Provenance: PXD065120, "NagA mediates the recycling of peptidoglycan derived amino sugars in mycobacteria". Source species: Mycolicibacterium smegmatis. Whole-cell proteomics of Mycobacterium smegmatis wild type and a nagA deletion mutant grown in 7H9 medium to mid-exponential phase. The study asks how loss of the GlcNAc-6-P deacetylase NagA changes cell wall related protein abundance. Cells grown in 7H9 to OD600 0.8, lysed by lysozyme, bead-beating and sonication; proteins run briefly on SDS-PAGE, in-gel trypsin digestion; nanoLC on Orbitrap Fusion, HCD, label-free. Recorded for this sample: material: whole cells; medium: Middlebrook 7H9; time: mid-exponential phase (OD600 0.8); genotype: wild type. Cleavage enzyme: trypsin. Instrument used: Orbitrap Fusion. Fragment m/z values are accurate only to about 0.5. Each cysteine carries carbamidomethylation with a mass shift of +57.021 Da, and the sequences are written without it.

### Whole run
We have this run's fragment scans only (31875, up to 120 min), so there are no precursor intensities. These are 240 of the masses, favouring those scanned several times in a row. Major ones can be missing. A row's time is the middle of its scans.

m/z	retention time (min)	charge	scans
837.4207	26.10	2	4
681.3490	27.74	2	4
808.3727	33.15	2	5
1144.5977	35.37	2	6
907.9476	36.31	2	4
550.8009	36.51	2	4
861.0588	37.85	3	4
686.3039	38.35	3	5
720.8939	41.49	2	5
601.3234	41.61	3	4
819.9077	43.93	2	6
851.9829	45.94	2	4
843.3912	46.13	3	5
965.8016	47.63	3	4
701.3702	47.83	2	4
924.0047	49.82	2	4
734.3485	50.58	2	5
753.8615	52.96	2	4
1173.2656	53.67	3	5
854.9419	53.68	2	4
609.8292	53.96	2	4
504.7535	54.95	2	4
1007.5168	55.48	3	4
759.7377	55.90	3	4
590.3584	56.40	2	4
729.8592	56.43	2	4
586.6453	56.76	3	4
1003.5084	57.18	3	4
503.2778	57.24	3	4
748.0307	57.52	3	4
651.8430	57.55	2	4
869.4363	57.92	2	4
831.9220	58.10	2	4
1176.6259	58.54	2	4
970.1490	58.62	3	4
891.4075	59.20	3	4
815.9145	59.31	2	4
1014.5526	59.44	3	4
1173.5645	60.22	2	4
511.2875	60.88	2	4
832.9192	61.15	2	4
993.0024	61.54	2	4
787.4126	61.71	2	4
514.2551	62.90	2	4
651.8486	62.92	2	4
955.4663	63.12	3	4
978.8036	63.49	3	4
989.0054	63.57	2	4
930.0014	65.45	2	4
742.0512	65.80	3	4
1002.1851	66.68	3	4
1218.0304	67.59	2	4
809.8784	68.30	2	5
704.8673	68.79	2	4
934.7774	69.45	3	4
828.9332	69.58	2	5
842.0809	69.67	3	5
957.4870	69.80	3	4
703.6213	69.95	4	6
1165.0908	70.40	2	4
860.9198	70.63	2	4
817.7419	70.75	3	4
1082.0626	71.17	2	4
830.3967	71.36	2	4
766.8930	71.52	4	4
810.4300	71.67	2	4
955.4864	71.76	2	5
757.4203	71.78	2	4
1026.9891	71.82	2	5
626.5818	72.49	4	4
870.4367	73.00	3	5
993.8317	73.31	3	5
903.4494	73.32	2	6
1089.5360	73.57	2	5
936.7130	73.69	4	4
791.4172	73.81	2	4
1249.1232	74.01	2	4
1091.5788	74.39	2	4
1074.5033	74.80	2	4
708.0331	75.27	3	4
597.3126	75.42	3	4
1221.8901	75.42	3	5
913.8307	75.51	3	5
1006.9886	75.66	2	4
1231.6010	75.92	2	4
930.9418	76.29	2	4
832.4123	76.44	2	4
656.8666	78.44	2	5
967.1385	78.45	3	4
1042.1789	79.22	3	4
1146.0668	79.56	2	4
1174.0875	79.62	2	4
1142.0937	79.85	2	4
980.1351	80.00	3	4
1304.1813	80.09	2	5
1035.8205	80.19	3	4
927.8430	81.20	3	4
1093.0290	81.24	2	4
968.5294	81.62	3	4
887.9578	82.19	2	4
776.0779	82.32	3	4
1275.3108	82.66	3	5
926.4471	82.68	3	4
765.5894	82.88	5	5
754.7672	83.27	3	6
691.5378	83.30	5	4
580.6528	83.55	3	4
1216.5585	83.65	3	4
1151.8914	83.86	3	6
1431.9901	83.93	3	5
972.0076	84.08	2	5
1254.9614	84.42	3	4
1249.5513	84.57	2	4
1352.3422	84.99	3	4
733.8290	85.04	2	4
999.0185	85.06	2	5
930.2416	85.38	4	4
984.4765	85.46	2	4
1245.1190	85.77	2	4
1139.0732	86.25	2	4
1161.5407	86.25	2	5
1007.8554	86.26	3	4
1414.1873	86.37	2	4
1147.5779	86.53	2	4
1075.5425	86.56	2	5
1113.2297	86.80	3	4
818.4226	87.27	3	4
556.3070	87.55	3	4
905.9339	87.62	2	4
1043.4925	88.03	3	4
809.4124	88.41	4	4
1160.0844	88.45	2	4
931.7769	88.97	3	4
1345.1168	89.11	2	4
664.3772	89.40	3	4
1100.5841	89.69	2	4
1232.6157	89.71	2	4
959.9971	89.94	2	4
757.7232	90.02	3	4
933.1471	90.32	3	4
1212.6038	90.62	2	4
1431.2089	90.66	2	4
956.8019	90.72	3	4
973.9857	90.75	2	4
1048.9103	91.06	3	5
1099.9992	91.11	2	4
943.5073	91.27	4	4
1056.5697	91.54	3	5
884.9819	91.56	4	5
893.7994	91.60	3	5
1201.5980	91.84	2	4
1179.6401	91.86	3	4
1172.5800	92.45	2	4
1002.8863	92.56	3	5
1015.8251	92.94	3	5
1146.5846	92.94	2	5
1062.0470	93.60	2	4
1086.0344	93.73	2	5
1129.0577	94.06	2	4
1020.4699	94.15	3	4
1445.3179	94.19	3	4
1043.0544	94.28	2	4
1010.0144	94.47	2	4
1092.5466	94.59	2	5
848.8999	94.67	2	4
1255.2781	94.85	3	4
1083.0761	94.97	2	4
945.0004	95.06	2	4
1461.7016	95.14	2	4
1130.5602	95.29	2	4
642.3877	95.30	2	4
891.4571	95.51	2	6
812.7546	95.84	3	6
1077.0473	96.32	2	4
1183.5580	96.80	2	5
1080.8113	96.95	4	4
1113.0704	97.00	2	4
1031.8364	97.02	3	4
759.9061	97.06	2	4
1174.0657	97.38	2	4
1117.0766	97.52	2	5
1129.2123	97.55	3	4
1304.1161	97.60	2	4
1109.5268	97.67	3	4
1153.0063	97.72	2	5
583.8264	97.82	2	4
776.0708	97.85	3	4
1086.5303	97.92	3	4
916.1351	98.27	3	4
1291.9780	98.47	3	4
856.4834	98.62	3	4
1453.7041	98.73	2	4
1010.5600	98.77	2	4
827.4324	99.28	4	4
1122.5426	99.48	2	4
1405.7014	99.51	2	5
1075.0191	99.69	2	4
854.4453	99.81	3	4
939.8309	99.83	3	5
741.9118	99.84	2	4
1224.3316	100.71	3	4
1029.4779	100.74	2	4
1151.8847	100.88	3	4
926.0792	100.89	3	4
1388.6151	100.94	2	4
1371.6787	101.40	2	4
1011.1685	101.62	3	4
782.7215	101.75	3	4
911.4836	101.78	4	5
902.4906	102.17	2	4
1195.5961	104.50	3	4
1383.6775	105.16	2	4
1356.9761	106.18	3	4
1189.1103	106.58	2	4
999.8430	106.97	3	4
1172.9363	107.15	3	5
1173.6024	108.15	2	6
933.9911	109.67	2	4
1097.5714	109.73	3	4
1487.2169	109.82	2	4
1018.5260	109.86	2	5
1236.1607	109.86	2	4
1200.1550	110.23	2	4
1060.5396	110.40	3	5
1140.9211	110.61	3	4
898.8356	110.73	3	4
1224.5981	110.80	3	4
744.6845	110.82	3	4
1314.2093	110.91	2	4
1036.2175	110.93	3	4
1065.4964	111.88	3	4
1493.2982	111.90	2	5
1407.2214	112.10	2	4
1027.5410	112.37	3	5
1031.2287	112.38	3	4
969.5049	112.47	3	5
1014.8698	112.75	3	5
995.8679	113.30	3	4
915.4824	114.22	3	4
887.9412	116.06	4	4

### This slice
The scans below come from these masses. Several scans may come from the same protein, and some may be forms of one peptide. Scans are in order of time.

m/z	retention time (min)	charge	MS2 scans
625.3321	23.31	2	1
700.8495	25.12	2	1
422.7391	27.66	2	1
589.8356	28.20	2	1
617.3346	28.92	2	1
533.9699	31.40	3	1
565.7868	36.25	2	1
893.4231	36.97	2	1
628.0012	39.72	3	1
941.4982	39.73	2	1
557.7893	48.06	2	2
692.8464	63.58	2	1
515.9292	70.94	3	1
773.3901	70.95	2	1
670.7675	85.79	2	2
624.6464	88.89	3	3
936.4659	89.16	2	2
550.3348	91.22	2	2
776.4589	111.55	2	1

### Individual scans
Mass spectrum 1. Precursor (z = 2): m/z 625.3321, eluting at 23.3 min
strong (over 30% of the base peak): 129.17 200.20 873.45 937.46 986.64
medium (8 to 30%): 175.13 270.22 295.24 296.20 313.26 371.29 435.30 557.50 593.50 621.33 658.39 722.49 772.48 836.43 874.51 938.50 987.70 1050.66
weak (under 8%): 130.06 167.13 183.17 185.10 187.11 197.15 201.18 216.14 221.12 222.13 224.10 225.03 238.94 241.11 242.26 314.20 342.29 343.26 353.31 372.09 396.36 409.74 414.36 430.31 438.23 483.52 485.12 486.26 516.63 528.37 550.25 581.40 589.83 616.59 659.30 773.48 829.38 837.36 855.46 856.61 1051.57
Best match: AKLTNTADM[Oxidation]IR
Confidence: very strong, 99%
Source protein: Ribonucleoside-diphosphate reductase subunit beta (nrdF2, I7FIW0)
Ion assignments: {"y1": 175.13, "y3": 435.30, "y4": 550.25, "y5": 621.33, "y6": 722.49, "y7": 836.43, "y8": 937.46, "y9": 1050.66, "y10(2+)": 589.83, "b2": 200.20, "b3": 313.26, "b4": 414.36, "b5": 528.37, "y2-18": 270.22, "b2-17": 183.17, "b3-18": 295.24, "b4-18": 396.36, "y7 isotope": 837.36, "y8 isotope": 938.50, "y9 isotope": 1051.57}

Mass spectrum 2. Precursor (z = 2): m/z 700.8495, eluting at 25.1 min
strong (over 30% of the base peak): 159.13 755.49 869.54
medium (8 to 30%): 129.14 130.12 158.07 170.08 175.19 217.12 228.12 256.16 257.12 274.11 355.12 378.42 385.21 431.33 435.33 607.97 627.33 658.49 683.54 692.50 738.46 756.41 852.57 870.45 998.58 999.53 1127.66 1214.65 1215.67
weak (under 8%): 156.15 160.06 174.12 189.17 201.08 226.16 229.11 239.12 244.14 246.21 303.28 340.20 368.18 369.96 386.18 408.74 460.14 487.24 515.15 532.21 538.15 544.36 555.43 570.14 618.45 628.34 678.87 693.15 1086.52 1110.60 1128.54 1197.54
Best match: WSEENPNLQRK
Confidence: very strong, 99%
Source protein: Ribonucleoside-diphosphate reductase subunit beta (nrdF2, I7FIW0)
Ion assignments: {"y2": 303.28, "y3": 431.33, "y4": 544.36, "y5": 658.49, "y6": 755.49, "y6(2+)": 378.42, "y7": 869.54, "y7(2+)": 435.33, "y8": 998.58, "y9": 1127.66, "y10": 1214.65, "y10(2+)": 607.97, "b2": 274.11, "b4": 532.21, "y1-18": 129.14, "y1-17": 130.12, "y6-17": 738.46, "y7-17": 852.57, "y9-17": 1110.60, "y10-17": 1197.54, "b2-18": 256.16, "b2-17": 257.12, "b3-18": 385.21, "a2": 246.21, "y6 isotope": 756.41, "y7 isotope": 870.45, "y8 isotope": 999.53, "y9 isotope": 1128.54, "y10 isotope": 1215.67}

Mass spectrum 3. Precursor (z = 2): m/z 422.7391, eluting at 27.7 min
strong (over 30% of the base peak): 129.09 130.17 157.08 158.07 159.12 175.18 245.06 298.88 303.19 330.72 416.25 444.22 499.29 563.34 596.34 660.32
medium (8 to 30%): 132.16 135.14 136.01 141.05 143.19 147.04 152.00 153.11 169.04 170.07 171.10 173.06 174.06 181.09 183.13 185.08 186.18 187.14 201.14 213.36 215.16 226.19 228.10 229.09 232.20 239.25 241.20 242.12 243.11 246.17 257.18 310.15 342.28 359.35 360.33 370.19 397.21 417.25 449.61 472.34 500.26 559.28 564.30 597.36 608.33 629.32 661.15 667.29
Best match: IAPM[Oxidation]LGAR
Confidence: very strong, 99%
Source protein: DNA 3'-5' helicase (MSMEG_5706, A0R451)
Ion assignments: {"y1": 175.18, "y2": 246.17, "y3": 303.19, "y4": 416.25, "y5": 563.34, "y6": 660.32, "y6(2+)": 330.72, "b2": 185.08, "a2 or y1-18": 157.08, "y4 isotope": 417.25, "y5 isotope": 564.30, "y6 isotope": 661.15}

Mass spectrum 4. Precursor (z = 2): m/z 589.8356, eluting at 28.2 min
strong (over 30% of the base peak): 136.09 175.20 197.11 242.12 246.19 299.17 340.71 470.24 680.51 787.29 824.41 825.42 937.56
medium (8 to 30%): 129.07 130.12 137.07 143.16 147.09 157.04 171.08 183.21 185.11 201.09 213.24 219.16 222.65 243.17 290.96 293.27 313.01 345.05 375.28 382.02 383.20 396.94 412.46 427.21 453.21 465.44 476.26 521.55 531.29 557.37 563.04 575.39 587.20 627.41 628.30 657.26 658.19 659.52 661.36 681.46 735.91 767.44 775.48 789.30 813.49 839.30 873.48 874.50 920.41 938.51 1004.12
Best match: AAVLGSPIAHSR
Confidence: very strong, 99%
Source protein: Shikimate-5-dehydrogenase (aroE, A0QWQ7)
Ion assignments: {"y1": 175.20, "y4": 470.24, "y6": 680.51, "y6(2+)": 340.71, "y7": 767.44, "y8": 824.41, "y9": 937.56, "b2": 143.16, "b3": 242.12, "b5": 412.46, "y4-17": 453.21, "y6 isotope": 681.46, "y8 isotope": 825.42, "y9 isotope": 938.51}

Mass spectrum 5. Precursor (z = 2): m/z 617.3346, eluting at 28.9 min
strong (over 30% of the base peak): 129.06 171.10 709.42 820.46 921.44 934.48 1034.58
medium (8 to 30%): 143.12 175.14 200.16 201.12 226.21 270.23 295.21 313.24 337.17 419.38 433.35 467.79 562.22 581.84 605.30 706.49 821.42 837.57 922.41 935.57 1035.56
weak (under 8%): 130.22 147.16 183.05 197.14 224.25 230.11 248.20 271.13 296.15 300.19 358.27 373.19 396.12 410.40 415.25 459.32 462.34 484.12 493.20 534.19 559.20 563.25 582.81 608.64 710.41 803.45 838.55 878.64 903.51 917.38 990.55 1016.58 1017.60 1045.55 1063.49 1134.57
Relative to scan 1, the neutral mass is about 15.99 Da lighter. Shared peaks include that scan's b2, b3 and y1. Moved by the same mass: that scan's y3 to 419.38, y4 to 534.19, y5 to 605.30, y6 to 706.49, y7 to 820.46.
Best match: AKLTNTADMIR
Confidence: very strong, 99%
Source protein: Ribonucleoside-diphosphate reductase subunit beta (nrdF2, I7FIW0)
Ion assignments: {"y1": 175.14, "y3": 419.38, "y4": 534.19, "y5": 605.30, "y6": 706.49, "y7": 820.46, "y8": 921.44, "y9": 1034.58, "y10(2+)": 581.84, "b2": 200.16, "b3": 313.24, "y2-18": 270.23, "y7-17": 803.45, "y8-18": 903.51, "y9-18": 1016.58, "b2-17": 183.05, "b3-18": 295.21, "y7 isotope": 821.42, "y8 isotope": 922.41, "y9 isotope": 1035.56}

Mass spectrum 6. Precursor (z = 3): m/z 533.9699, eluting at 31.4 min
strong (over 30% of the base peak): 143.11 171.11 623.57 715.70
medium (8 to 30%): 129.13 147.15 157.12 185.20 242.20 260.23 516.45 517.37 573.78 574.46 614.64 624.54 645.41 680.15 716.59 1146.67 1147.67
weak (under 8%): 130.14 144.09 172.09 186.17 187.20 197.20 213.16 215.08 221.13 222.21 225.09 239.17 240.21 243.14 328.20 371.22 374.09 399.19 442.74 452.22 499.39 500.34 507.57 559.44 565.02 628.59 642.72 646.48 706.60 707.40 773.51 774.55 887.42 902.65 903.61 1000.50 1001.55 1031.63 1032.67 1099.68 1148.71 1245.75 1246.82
Best match: GLALVDEEKKQELK
Confidence: very strong, 99%
Source protein: Ribonucleoside-diphosphate reductase subunit beta (nrdF2, I7FIW0)
Ion assignments: {"y1": 147.15, "y2": 260.23, "y4": 517.37, "y5": 645.41, "y6": 773.51, "y7": 902.65, "y8": 1031.63, "y8(2+)": 516.45, "y9": 1146.67, "y9(2+)": 573.78, "y10": 1245.75, "y10(2+)": 623.57, "y11(2+)": 680.15, "y12(2+)": 715.70, "b2": 171.11, "b3": 242.20, "y1-18": 129.13, "y3-18": 371.22, "y4-18": 499.39, "y4-17": 500.34, "y10-18(2+)": 614.64, "a2": 143.11, "y5 isotope": 646.48, "y6 isotope": 774.55, "y7 isotope": 903.61, "y9 isotope": 1147.67, "y10 isotope": 1246.82}

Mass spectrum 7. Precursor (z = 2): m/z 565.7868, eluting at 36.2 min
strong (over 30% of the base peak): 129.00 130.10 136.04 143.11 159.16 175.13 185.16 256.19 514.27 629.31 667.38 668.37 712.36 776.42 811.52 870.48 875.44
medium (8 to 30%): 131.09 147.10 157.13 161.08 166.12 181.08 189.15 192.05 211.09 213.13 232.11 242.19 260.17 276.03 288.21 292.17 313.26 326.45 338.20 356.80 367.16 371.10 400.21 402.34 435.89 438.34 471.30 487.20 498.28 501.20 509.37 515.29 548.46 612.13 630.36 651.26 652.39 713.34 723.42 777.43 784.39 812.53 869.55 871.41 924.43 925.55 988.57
Best match: AAIVM[Oxidation]QYYR
Confidence: very strong, 99%
Source protein: Ribonucleoside-diphosphate reductase subunit beta (nrdF2, I7FIW0)
Ion assignments: {"y1": 175.13, "y2": 338.20, "y3": 501.20, "y4": 629.31, "y5": 776.42, "y6": 875.44, "y6(2+)": 438.34, "y7": 988.57, "b2": 143.11, "b3": 256.19, "y1-18": 157.13, "imm(Y)": 136.04, "y5 isotope": 777.43}

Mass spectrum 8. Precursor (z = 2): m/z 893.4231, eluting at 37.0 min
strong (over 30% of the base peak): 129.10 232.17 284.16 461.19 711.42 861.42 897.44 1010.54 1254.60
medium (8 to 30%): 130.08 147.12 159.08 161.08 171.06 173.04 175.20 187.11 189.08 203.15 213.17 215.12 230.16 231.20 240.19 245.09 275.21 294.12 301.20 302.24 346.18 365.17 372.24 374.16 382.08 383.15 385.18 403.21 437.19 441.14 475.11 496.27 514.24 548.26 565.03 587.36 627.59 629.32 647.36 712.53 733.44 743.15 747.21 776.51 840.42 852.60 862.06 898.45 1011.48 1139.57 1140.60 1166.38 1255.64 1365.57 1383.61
Best match: TSLTEDEIGEYSGEKK
Confidence: very strong, 99%
Source protein: DNA 3'-5' helicase (MSMEG_5706, A0R451)
Ion assignments: {"y1": 147.12, "y2": 275.21, "y4": 461.19, "y5": 548.26, "y6": 711.42, "y7": 840.42, "y8": 897.44, "y9": 1010.54, "y10": 1139.57, "y11": 1254.60, "y12": 1383.61, "b2": 189.08, "b3": 302.24, "b4": 403.21, "b6": 647.36, "y1-18": 129.10, "b2-18": 171.06, "b3-18": 284.16, "b4-18": 385.18, "b5-18": 514.24, "b6-18": 629.32, "a2": 161.08, "a8": 861.42, "y6 isotope": 712.53, "y8 isotope": 898.45, "y9 isotope": 1011.48, "y10 isotope": 1140.60, "y11 isotope": 1255.64}

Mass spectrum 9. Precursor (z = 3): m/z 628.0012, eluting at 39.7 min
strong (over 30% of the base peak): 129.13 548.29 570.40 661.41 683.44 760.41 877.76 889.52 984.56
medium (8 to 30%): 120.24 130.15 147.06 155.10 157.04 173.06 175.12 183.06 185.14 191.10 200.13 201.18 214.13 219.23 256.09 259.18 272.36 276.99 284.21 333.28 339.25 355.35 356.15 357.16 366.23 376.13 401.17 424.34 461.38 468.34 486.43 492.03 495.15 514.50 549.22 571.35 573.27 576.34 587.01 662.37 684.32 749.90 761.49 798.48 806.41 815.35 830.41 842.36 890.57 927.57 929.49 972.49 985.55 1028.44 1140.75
Best match: KAAIVMQYYRGDEPLK
Confidence: very strong, 99%
Source protein: Ribonucleoside-diphosphate reductase subunit beta (nrdF2, I7FIW0)
Ion assignments: {"y1": 147.06, "y3": 357.16, "y4": 486.43, "y9(2+)": 570.40, "y12(2+)": 749.90, "y13(2+)": 806.41, "y14(2+)": 842.36, "y15(2+)": 877.76, "b2": 200.13, "y1-18": 129.13, "y3-18": 339.25, "b2-17": 183.06, "b4-18": 366.23}

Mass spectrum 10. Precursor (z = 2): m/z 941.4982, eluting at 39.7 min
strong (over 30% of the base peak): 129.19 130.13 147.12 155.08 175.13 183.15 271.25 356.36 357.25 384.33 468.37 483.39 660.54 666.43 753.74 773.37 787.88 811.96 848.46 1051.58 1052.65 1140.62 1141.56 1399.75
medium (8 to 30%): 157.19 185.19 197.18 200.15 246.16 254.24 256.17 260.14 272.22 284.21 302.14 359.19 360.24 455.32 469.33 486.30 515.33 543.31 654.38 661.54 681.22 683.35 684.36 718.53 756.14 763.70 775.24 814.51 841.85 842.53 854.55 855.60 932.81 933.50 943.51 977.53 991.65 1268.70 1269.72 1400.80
Same neutral mass as scan 9, at another charge and at about the same time. Recurring here: scan 9's b2, y1, y3 and y4.
Best match: KAAIVMQYYRGDEPLK
Confidence: very strong, 99%
Source protein: Ribonucleoside-diphosphate reductase subunit beta (nrdF2, I7FIW0)
Ion assignments: {"y1": 147.12, "y2": 260.14, "y3": 357.25, "y4": 486.30, "y7": 814.51, "y8": 977.53, "y9": 1140.62, "y10": 1268.70, "y11": 1399.75, "b2": 200.15, "b3": 271.25, "b4": 384.33, "b5": 483.39, "b14(2+)": 811.96, "y1-18": 129.19, "y4-18": 468.37, "b2-17": 183.15, "b3-17": 254.24, "b9-17": 1051.58, "a4": 356.36, "a5": 455.32, "prec-18(2+)": 932.81, "b9-17 isotope": 1052.65, "y9 isotope": 1141.56, "y10 isotope": 1269.72, "y11 isotope": 1400.80}

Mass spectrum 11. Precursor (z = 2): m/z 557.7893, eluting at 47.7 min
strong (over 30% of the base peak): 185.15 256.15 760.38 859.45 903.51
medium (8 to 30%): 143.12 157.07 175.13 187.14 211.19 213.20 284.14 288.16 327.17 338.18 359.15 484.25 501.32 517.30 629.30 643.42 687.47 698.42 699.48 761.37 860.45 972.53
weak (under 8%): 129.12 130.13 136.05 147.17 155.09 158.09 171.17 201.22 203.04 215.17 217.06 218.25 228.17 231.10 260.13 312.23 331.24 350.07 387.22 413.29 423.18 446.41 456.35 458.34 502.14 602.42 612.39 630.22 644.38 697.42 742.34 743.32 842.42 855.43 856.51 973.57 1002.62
Against scan 7, the neutral mass is about 15.99 Da lighter. Shared peaks include that scan's b2, b3, y1, y2, y3 and y4. Shifted by that mass: that scan's y5 to 760.38, y6 to 859.45, y7 to 972.53.
Best match: AAIVMQYYR
Confidence: very strong, 99%
Source protein: Ribonucleoside-diphosphate reductase subunit beta (nrdF2, I7FIW0)
Ion assignments: {"y1": 175.13, "y2": 338.18, "y3": 501.32, "y4": 629.30, "y5": 760.38, "y6": 859.45, "y7": 972.53, "b2": 143.12, "b3": 256.15, "y1-18": 157.07, "y3-17": 484.25, "y4-17": 612.39, "y5-18": 742.34, "y5-17": 743.32, "y6-17": 842.42, "a3": 228.17, "a5": 458.34, "imm(Y)": 136.05, "y3 isotope": 502.14, "y4 isotope": 630.22, "y5 isotope": 761.37, "y6 isotope": 860.45, "y7 isotope": 973.57}

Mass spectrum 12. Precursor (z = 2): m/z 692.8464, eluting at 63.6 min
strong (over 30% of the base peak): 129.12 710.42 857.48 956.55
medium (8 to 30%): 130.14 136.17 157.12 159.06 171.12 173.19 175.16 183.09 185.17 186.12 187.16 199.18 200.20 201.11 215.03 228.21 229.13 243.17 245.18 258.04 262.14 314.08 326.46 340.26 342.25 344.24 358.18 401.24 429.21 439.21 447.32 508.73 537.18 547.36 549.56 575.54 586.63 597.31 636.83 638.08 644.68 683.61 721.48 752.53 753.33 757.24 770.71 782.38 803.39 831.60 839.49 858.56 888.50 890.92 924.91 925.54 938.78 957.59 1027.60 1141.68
Best match: ADGGGAVFYSVVSR
Confidence: very strong, 99%
Source protein: DNA 3'-5' helicase (MSMEG_5706, A0R451)
Ion assignments: {"y1": 175.16, "y2": 262.14, "y5": 547.36, "y6": 710.42, "y7": 857.48, "y8": 956.55, "y9": 1027.60, "y11": 1141.68, "b2": 187.16, "b5": 358.18, "b6": 429.21, "b10": 925.54, "y1-18": 157.12, "y2-17": 245.18, "y3-17": 344.24, "y7-18": 839.49, "b5-18": 340.26, "a2": 159.06, "a6": 401.24, "imm(Y)": 136.17, "y7 isotope": 858.56, "y8 isotope": 957.59}

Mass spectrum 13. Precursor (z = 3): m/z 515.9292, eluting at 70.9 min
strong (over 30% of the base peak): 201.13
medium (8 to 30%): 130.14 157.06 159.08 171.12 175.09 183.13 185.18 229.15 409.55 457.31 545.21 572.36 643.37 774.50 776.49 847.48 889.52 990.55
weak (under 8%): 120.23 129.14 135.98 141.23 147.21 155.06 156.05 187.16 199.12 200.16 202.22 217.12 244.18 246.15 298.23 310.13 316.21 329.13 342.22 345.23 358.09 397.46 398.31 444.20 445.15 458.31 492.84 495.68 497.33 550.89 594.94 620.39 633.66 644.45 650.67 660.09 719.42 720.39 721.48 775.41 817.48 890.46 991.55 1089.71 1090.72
Best match: DIEVVTDMWGRPK
Confidence: very strong, 99%
Source protein: Holo-[acyl-carrier-protein] synthase (acpS, A0R1H6)
Ion assignments: {"y1": 147.21, "y2": 244.18, "y5": 643.37, "y6": 774.50, "y7": 889.52, "y8": 990.55, "y10(2+)": 594.94, "b2": 229.15, "y1-18": 129.14, "y1-17": 130.14, "a2": 201.13, "y4 or b4": 457.31, "y9(2+) or b9(2+)": 545.21, "imm(W)": 159.08, "y5 isotope": 644.45, "y6 isotope": 775.41, "y7 isotope": 890.46, "y8 isotope": 991.55}

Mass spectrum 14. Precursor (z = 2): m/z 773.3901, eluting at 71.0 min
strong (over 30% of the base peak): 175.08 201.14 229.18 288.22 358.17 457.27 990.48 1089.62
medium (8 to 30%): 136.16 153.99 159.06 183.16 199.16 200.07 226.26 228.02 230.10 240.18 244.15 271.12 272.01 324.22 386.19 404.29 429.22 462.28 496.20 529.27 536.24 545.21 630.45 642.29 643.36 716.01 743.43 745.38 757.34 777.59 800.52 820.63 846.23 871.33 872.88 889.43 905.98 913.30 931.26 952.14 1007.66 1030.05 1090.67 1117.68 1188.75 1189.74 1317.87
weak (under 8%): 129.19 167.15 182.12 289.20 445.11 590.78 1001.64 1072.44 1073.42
Same neutral mass as scan 13, at another charge and at about the same time. Recurring here: that scan's b2, y2, y5, y7 and y8.
Best match: DIEVVTDMWGRPK
Confidence: very strong, 99%
Source protein: Holo-[acyl-carrier-protein] synthase (acpS, A0R1H6)
Ion assignments: {"y2": 244.15, "y5": 643.36, "y7": 889.43, "y7(2+)": 445.11, "y8": 990.48, "y9": 1089.62, "y10": 1188.75, "y12(2+)": 716.01, "b2": 229.18, "b3": 358.17, "y1-18": 129.19, "y2-18": 226.26, "a2": 201.14, "a4": 429.22, "b4 or y4": 457.27, "imm(W)": 159.06, "y9 isotope": 1090.67, "y10 isotope": 1189.74}

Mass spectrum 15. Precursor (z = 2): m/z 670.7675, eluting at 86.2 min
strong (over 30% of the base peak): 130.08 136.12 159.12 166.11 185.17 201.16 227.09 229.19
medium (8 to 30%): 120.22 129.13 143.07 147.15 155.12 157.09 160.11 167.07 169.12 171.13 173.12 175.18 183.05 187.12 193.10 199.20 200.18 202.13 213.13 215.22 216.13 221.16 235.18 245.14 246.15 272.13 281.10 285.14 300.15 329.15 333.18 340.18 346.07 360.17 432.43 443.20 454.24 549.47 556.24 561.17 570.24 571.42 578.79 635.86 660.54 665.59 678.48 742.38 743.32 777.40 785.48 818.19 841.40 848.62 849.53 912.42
Best match: AVNTEDEDWDF
Confidence: strong, 90%
Source protein: Ribonucleoside-diphosphate reductase subunit beta (nrdF2, I7FIW0)
Ion assignments: {"y1": 166.11, "y2": 281.10, "b2": 171.13, "b3": 285.14, "b7-17": 742.38, "a2": 143.07, "imm(F)": 120.22, "imm(W)": 159.12}

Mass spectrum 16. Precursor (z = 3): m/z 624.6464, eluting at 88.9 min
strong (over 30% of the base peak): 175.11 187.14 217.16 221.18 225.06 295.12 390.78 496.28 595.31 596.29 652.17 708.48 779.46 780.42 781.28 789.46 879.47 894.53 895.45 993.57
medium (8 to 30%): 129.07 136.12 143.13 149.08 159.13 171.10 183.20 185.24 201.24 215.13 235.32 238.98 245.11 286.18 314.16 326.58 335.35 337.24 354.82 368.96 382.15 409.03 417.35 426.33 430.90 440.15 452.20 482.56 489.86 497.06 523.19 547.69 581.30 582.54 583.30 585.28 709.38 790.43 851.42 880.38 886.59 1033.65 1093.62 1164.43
Best match: AAGHDAEQVVDALVSFSR
Confidence: very strong, 99%
Source protein: DNA 3'-5' helicase (MSMEG_5706, A0R451)
Ion assignments: {"y1": 175.11, "y4": 496.28, "y5": 595.31, "y6": 708.48, "y6(2+)": 354.82, "y7": 779.46, "y8": 894.53, "y9": 993.57, "b2": 143.13, "b4": 337.24, "b5": 452.20, "b6": 523.19, "b7": 652.17, "b7(2+)": 326.58, "b8": 780.42, "b9": 879.47, "b9(2+)": 440.15, "b10(2+)": 489.86, "b11": 1093.62, "b12": 1164.43, "y2-17": 245.11, "y5 isotope": 596.29, "y6 isotope": 709.38, "b8 isotope": 781.28, "b9 isotope": 880.38, "y8 isotope": 895.45}

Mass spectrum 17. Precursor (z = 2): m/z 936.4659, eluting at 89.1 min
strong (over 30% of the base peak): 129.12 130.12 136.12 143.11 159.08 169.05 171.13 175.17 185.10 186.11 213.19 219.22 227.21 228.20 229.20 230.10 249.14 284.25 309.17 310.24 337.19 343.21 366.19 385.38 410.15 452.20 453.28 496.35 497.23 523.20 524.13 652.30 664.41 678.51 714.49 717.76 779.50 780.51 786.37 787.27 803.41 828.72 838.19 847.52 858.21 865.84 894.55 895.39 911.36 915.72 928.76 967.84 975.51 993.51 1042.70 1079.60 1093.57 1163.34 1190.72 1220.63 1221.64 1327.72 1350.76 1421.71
The same neutral mass as scan 16, at another charge and at about the same time. Recurring here: scan 16's b7, b8, b11, y1, y4, y7, y8 and y9.
Best match: AAGHDAEQVVDALVSFSR
Confidence: very strong, 99%
Source protein: DNA 3'-5' helicase (MSMEG_5706, A0R451)
Ion assignments: {"y1": 175.17, "y4": 496.35, "y7": 779.50, "y8": 894.55, "y9": 993.51, "y11": 1220.63, "b2": 143.11, "b4": 337.19, "b5": 452.20, "b6": 523.20, "b7": 652.30, "b8": 780.51, "b11": 1093.57}

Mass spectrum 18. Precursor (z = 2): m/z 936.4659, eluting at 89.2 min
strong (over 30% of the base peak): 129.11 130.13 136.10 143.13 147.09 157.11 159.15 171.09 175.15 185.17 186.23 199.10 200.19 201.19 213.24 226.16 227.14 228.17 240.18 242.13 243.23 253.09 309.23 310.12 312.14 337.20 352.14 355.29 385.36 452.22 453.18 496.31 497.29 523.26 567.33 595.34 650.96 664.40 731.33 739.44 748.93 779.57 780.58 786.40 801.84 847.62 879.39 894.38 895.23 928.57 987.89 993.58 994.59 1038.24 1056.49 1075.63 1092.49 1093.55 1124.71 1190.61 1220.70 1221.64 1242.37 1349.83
The same precursor as scan 17 and at about the same time. Shared peaks include scan 17's b6, b11, y1, y4, y7, y8, y9 and y11.
Best match: AAGHDAEQVVDALVSFSR
Confidence: very strong, 99%
Source protein: DNA 3'-5' helicase (MSMEG_5706, A0R451)
Ion assignments: {"y1": 175.15, "y4": 496.31, "y5": 595.34, "y7": 779.57, "y8": 894.38, "y9": 993.58, "y11": 1220.70, "y12": 1349.83, "b2": 143.13, "b4": 337.20, "b5": 452.22, "b6": 523.26, "b9": 879.39, "b11": 1093.55, "y1-18": 157.11, "y7 isotope": 780.58, "y9 isotope": 994.59, "y11 isotope": 1221.64}

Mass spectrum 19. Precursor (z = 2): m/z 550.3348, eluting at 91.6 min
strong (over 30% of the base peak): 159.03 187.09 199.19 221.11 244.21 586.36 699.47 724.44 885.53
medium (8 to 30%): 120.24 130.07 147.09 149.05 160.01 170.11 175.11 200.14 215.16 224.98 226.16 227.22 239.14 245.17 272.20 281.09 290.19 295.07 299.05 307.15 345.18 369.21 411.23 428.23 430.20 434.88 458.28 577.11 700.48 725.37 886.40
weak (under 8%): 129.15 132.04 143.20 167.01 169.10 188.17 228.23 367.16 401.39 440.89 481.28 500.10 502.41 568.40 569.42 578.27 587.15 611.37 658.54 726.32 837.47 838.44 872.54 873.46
Best match: TLWLQLGLR
Confidence: very strong, 99%
Source protein: CoA binding domain protein (MSMEI_0231, I7FVU5)
Ion assignments: {"y1": 175.11, "y3": 345.18, "y4": 458.28, "y5": 586.36, "y6": 699.47, "y7": 885.53, "b2": 215.16, "y5-18": 568.40, "y5-17": 569.42, "a2": 187.09, "imm(W)": 159.03, "y6 isotope": 700.48, "y7 isotope": 886.40}

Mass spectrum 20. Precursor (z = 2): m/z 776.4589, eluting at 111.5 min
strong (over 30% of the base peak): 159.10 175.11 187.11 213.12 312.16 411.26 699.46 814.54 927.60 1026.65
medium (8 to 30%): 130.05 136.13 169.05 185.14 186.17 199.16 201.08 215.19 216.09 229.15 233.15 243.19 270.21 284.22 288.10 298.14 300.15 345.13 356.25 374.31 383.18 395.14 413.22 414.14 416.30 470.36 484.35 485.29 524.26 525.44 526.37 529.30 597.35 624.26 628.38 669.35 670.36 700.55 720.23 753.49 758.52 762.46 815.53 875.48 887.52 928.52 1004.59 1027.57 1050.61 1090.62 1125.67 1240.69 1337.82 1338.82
Best match: ITPDVVIDAVLAAVR
Confidence: very strong, 99%
Source protein: ATPase associated with various cellular activities AAA_3 (MSMEI_6434, I7FNM9)
Ion assignments: {"y1": 175.11, "y3": 345.13, "y4": 416.30, "y5": 529.30, "y6": 628.38, "y7": 699.46, "y8": 814.54, "y9": 927.60, "y10": 1026.65, "y11": 1125.67, "y12": 1240.69, "y13": 1337.82, "y13(2+)": 669.35, "y14(2+)": 720.23, "b2": 215.19, "b3": 312.16, "b5": 526.37, "a2": 187.11, "a3": 284.22, "a6": 597.35, "y7 isotope": 700.55, "y8 isotope": 815.53, "y9 isotope": 928.52, "y10 isotope": 1027.57, "y13 isotope": 1338.82}

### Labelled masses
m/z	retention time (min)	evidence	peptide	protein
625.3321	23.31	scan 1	AKLTNTADM[Oxidation]IR	nrdF2
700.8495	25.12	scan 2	WSEENPNLQRK	nrdF2
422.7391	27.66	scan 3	IAPM[Oxidation]LGAR	DNA 3'-5' helicase (A0R451)
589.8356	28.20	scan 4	AAVLGSPIAHSR	aroE
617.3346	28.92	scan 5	AKLTNTADMIR	nrdF2
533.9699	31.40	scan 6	GLALVDEEKKQELK	nrdF2
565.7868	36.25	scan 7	AAIVM[Oxidation]QYYR	nrdF2
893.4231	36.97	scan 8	TSLTEDEIGEYSGEKK	DNA 3'-5' helicase (A0R451)
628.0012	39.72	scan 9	KAAIVMQYYRGDEPLK	nrdF2
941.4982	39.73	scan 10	KAAIVMQYYRGDEPLK	nrdF2
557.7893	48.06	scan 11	AAIVMQYYR	nrdF2
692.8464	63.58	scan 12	ADGGGAVFYSVVSR	DNA 3'-5' helicase (A0R451)
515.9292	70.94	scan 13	DIEVVTDMWGRPK	acpS
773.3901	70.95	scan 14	DIEVVTDMWGRPK	acpS
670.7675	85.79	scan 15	AVNTEDEDWDF	nrdF2
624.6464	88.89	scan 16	AAGHDAEQVVDALVSFSR	DNA 3'-5' helicase (A0R451)
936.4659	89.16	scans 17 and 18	AAGHDAEQVVDALVSFSR	DNA 3'-5' helicase (A0R451)
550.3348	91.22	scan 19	TLWLQLGLR	CoA binding domain protein (I7FVU5)
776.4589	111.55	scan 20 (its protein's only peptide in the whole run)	ITPDVVIDAVLAAVR	ATPase associated with various cellular activities AAA_3 (I7FNM9) (rests on one peptide)

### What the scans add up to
- Scans 1, 2, 5, 6, 7, 9, 10, 11 and 15: 6 peptides of Ribonucleoside-diphosphate reductase subunit beta (nrdF2, I7FIW0). These scans cover residues 129-154, 181-191, 211-224 and 314-324 of its 324 residues.
- Scans 3, 8, 12, 16, 17 and 18: 4 peptides of DNA 3'-5' helicase (MSMEG_5706, A0R451). These scans cover residues 94-111, 161-168, 281-296 and 537-550 of its 585 residues.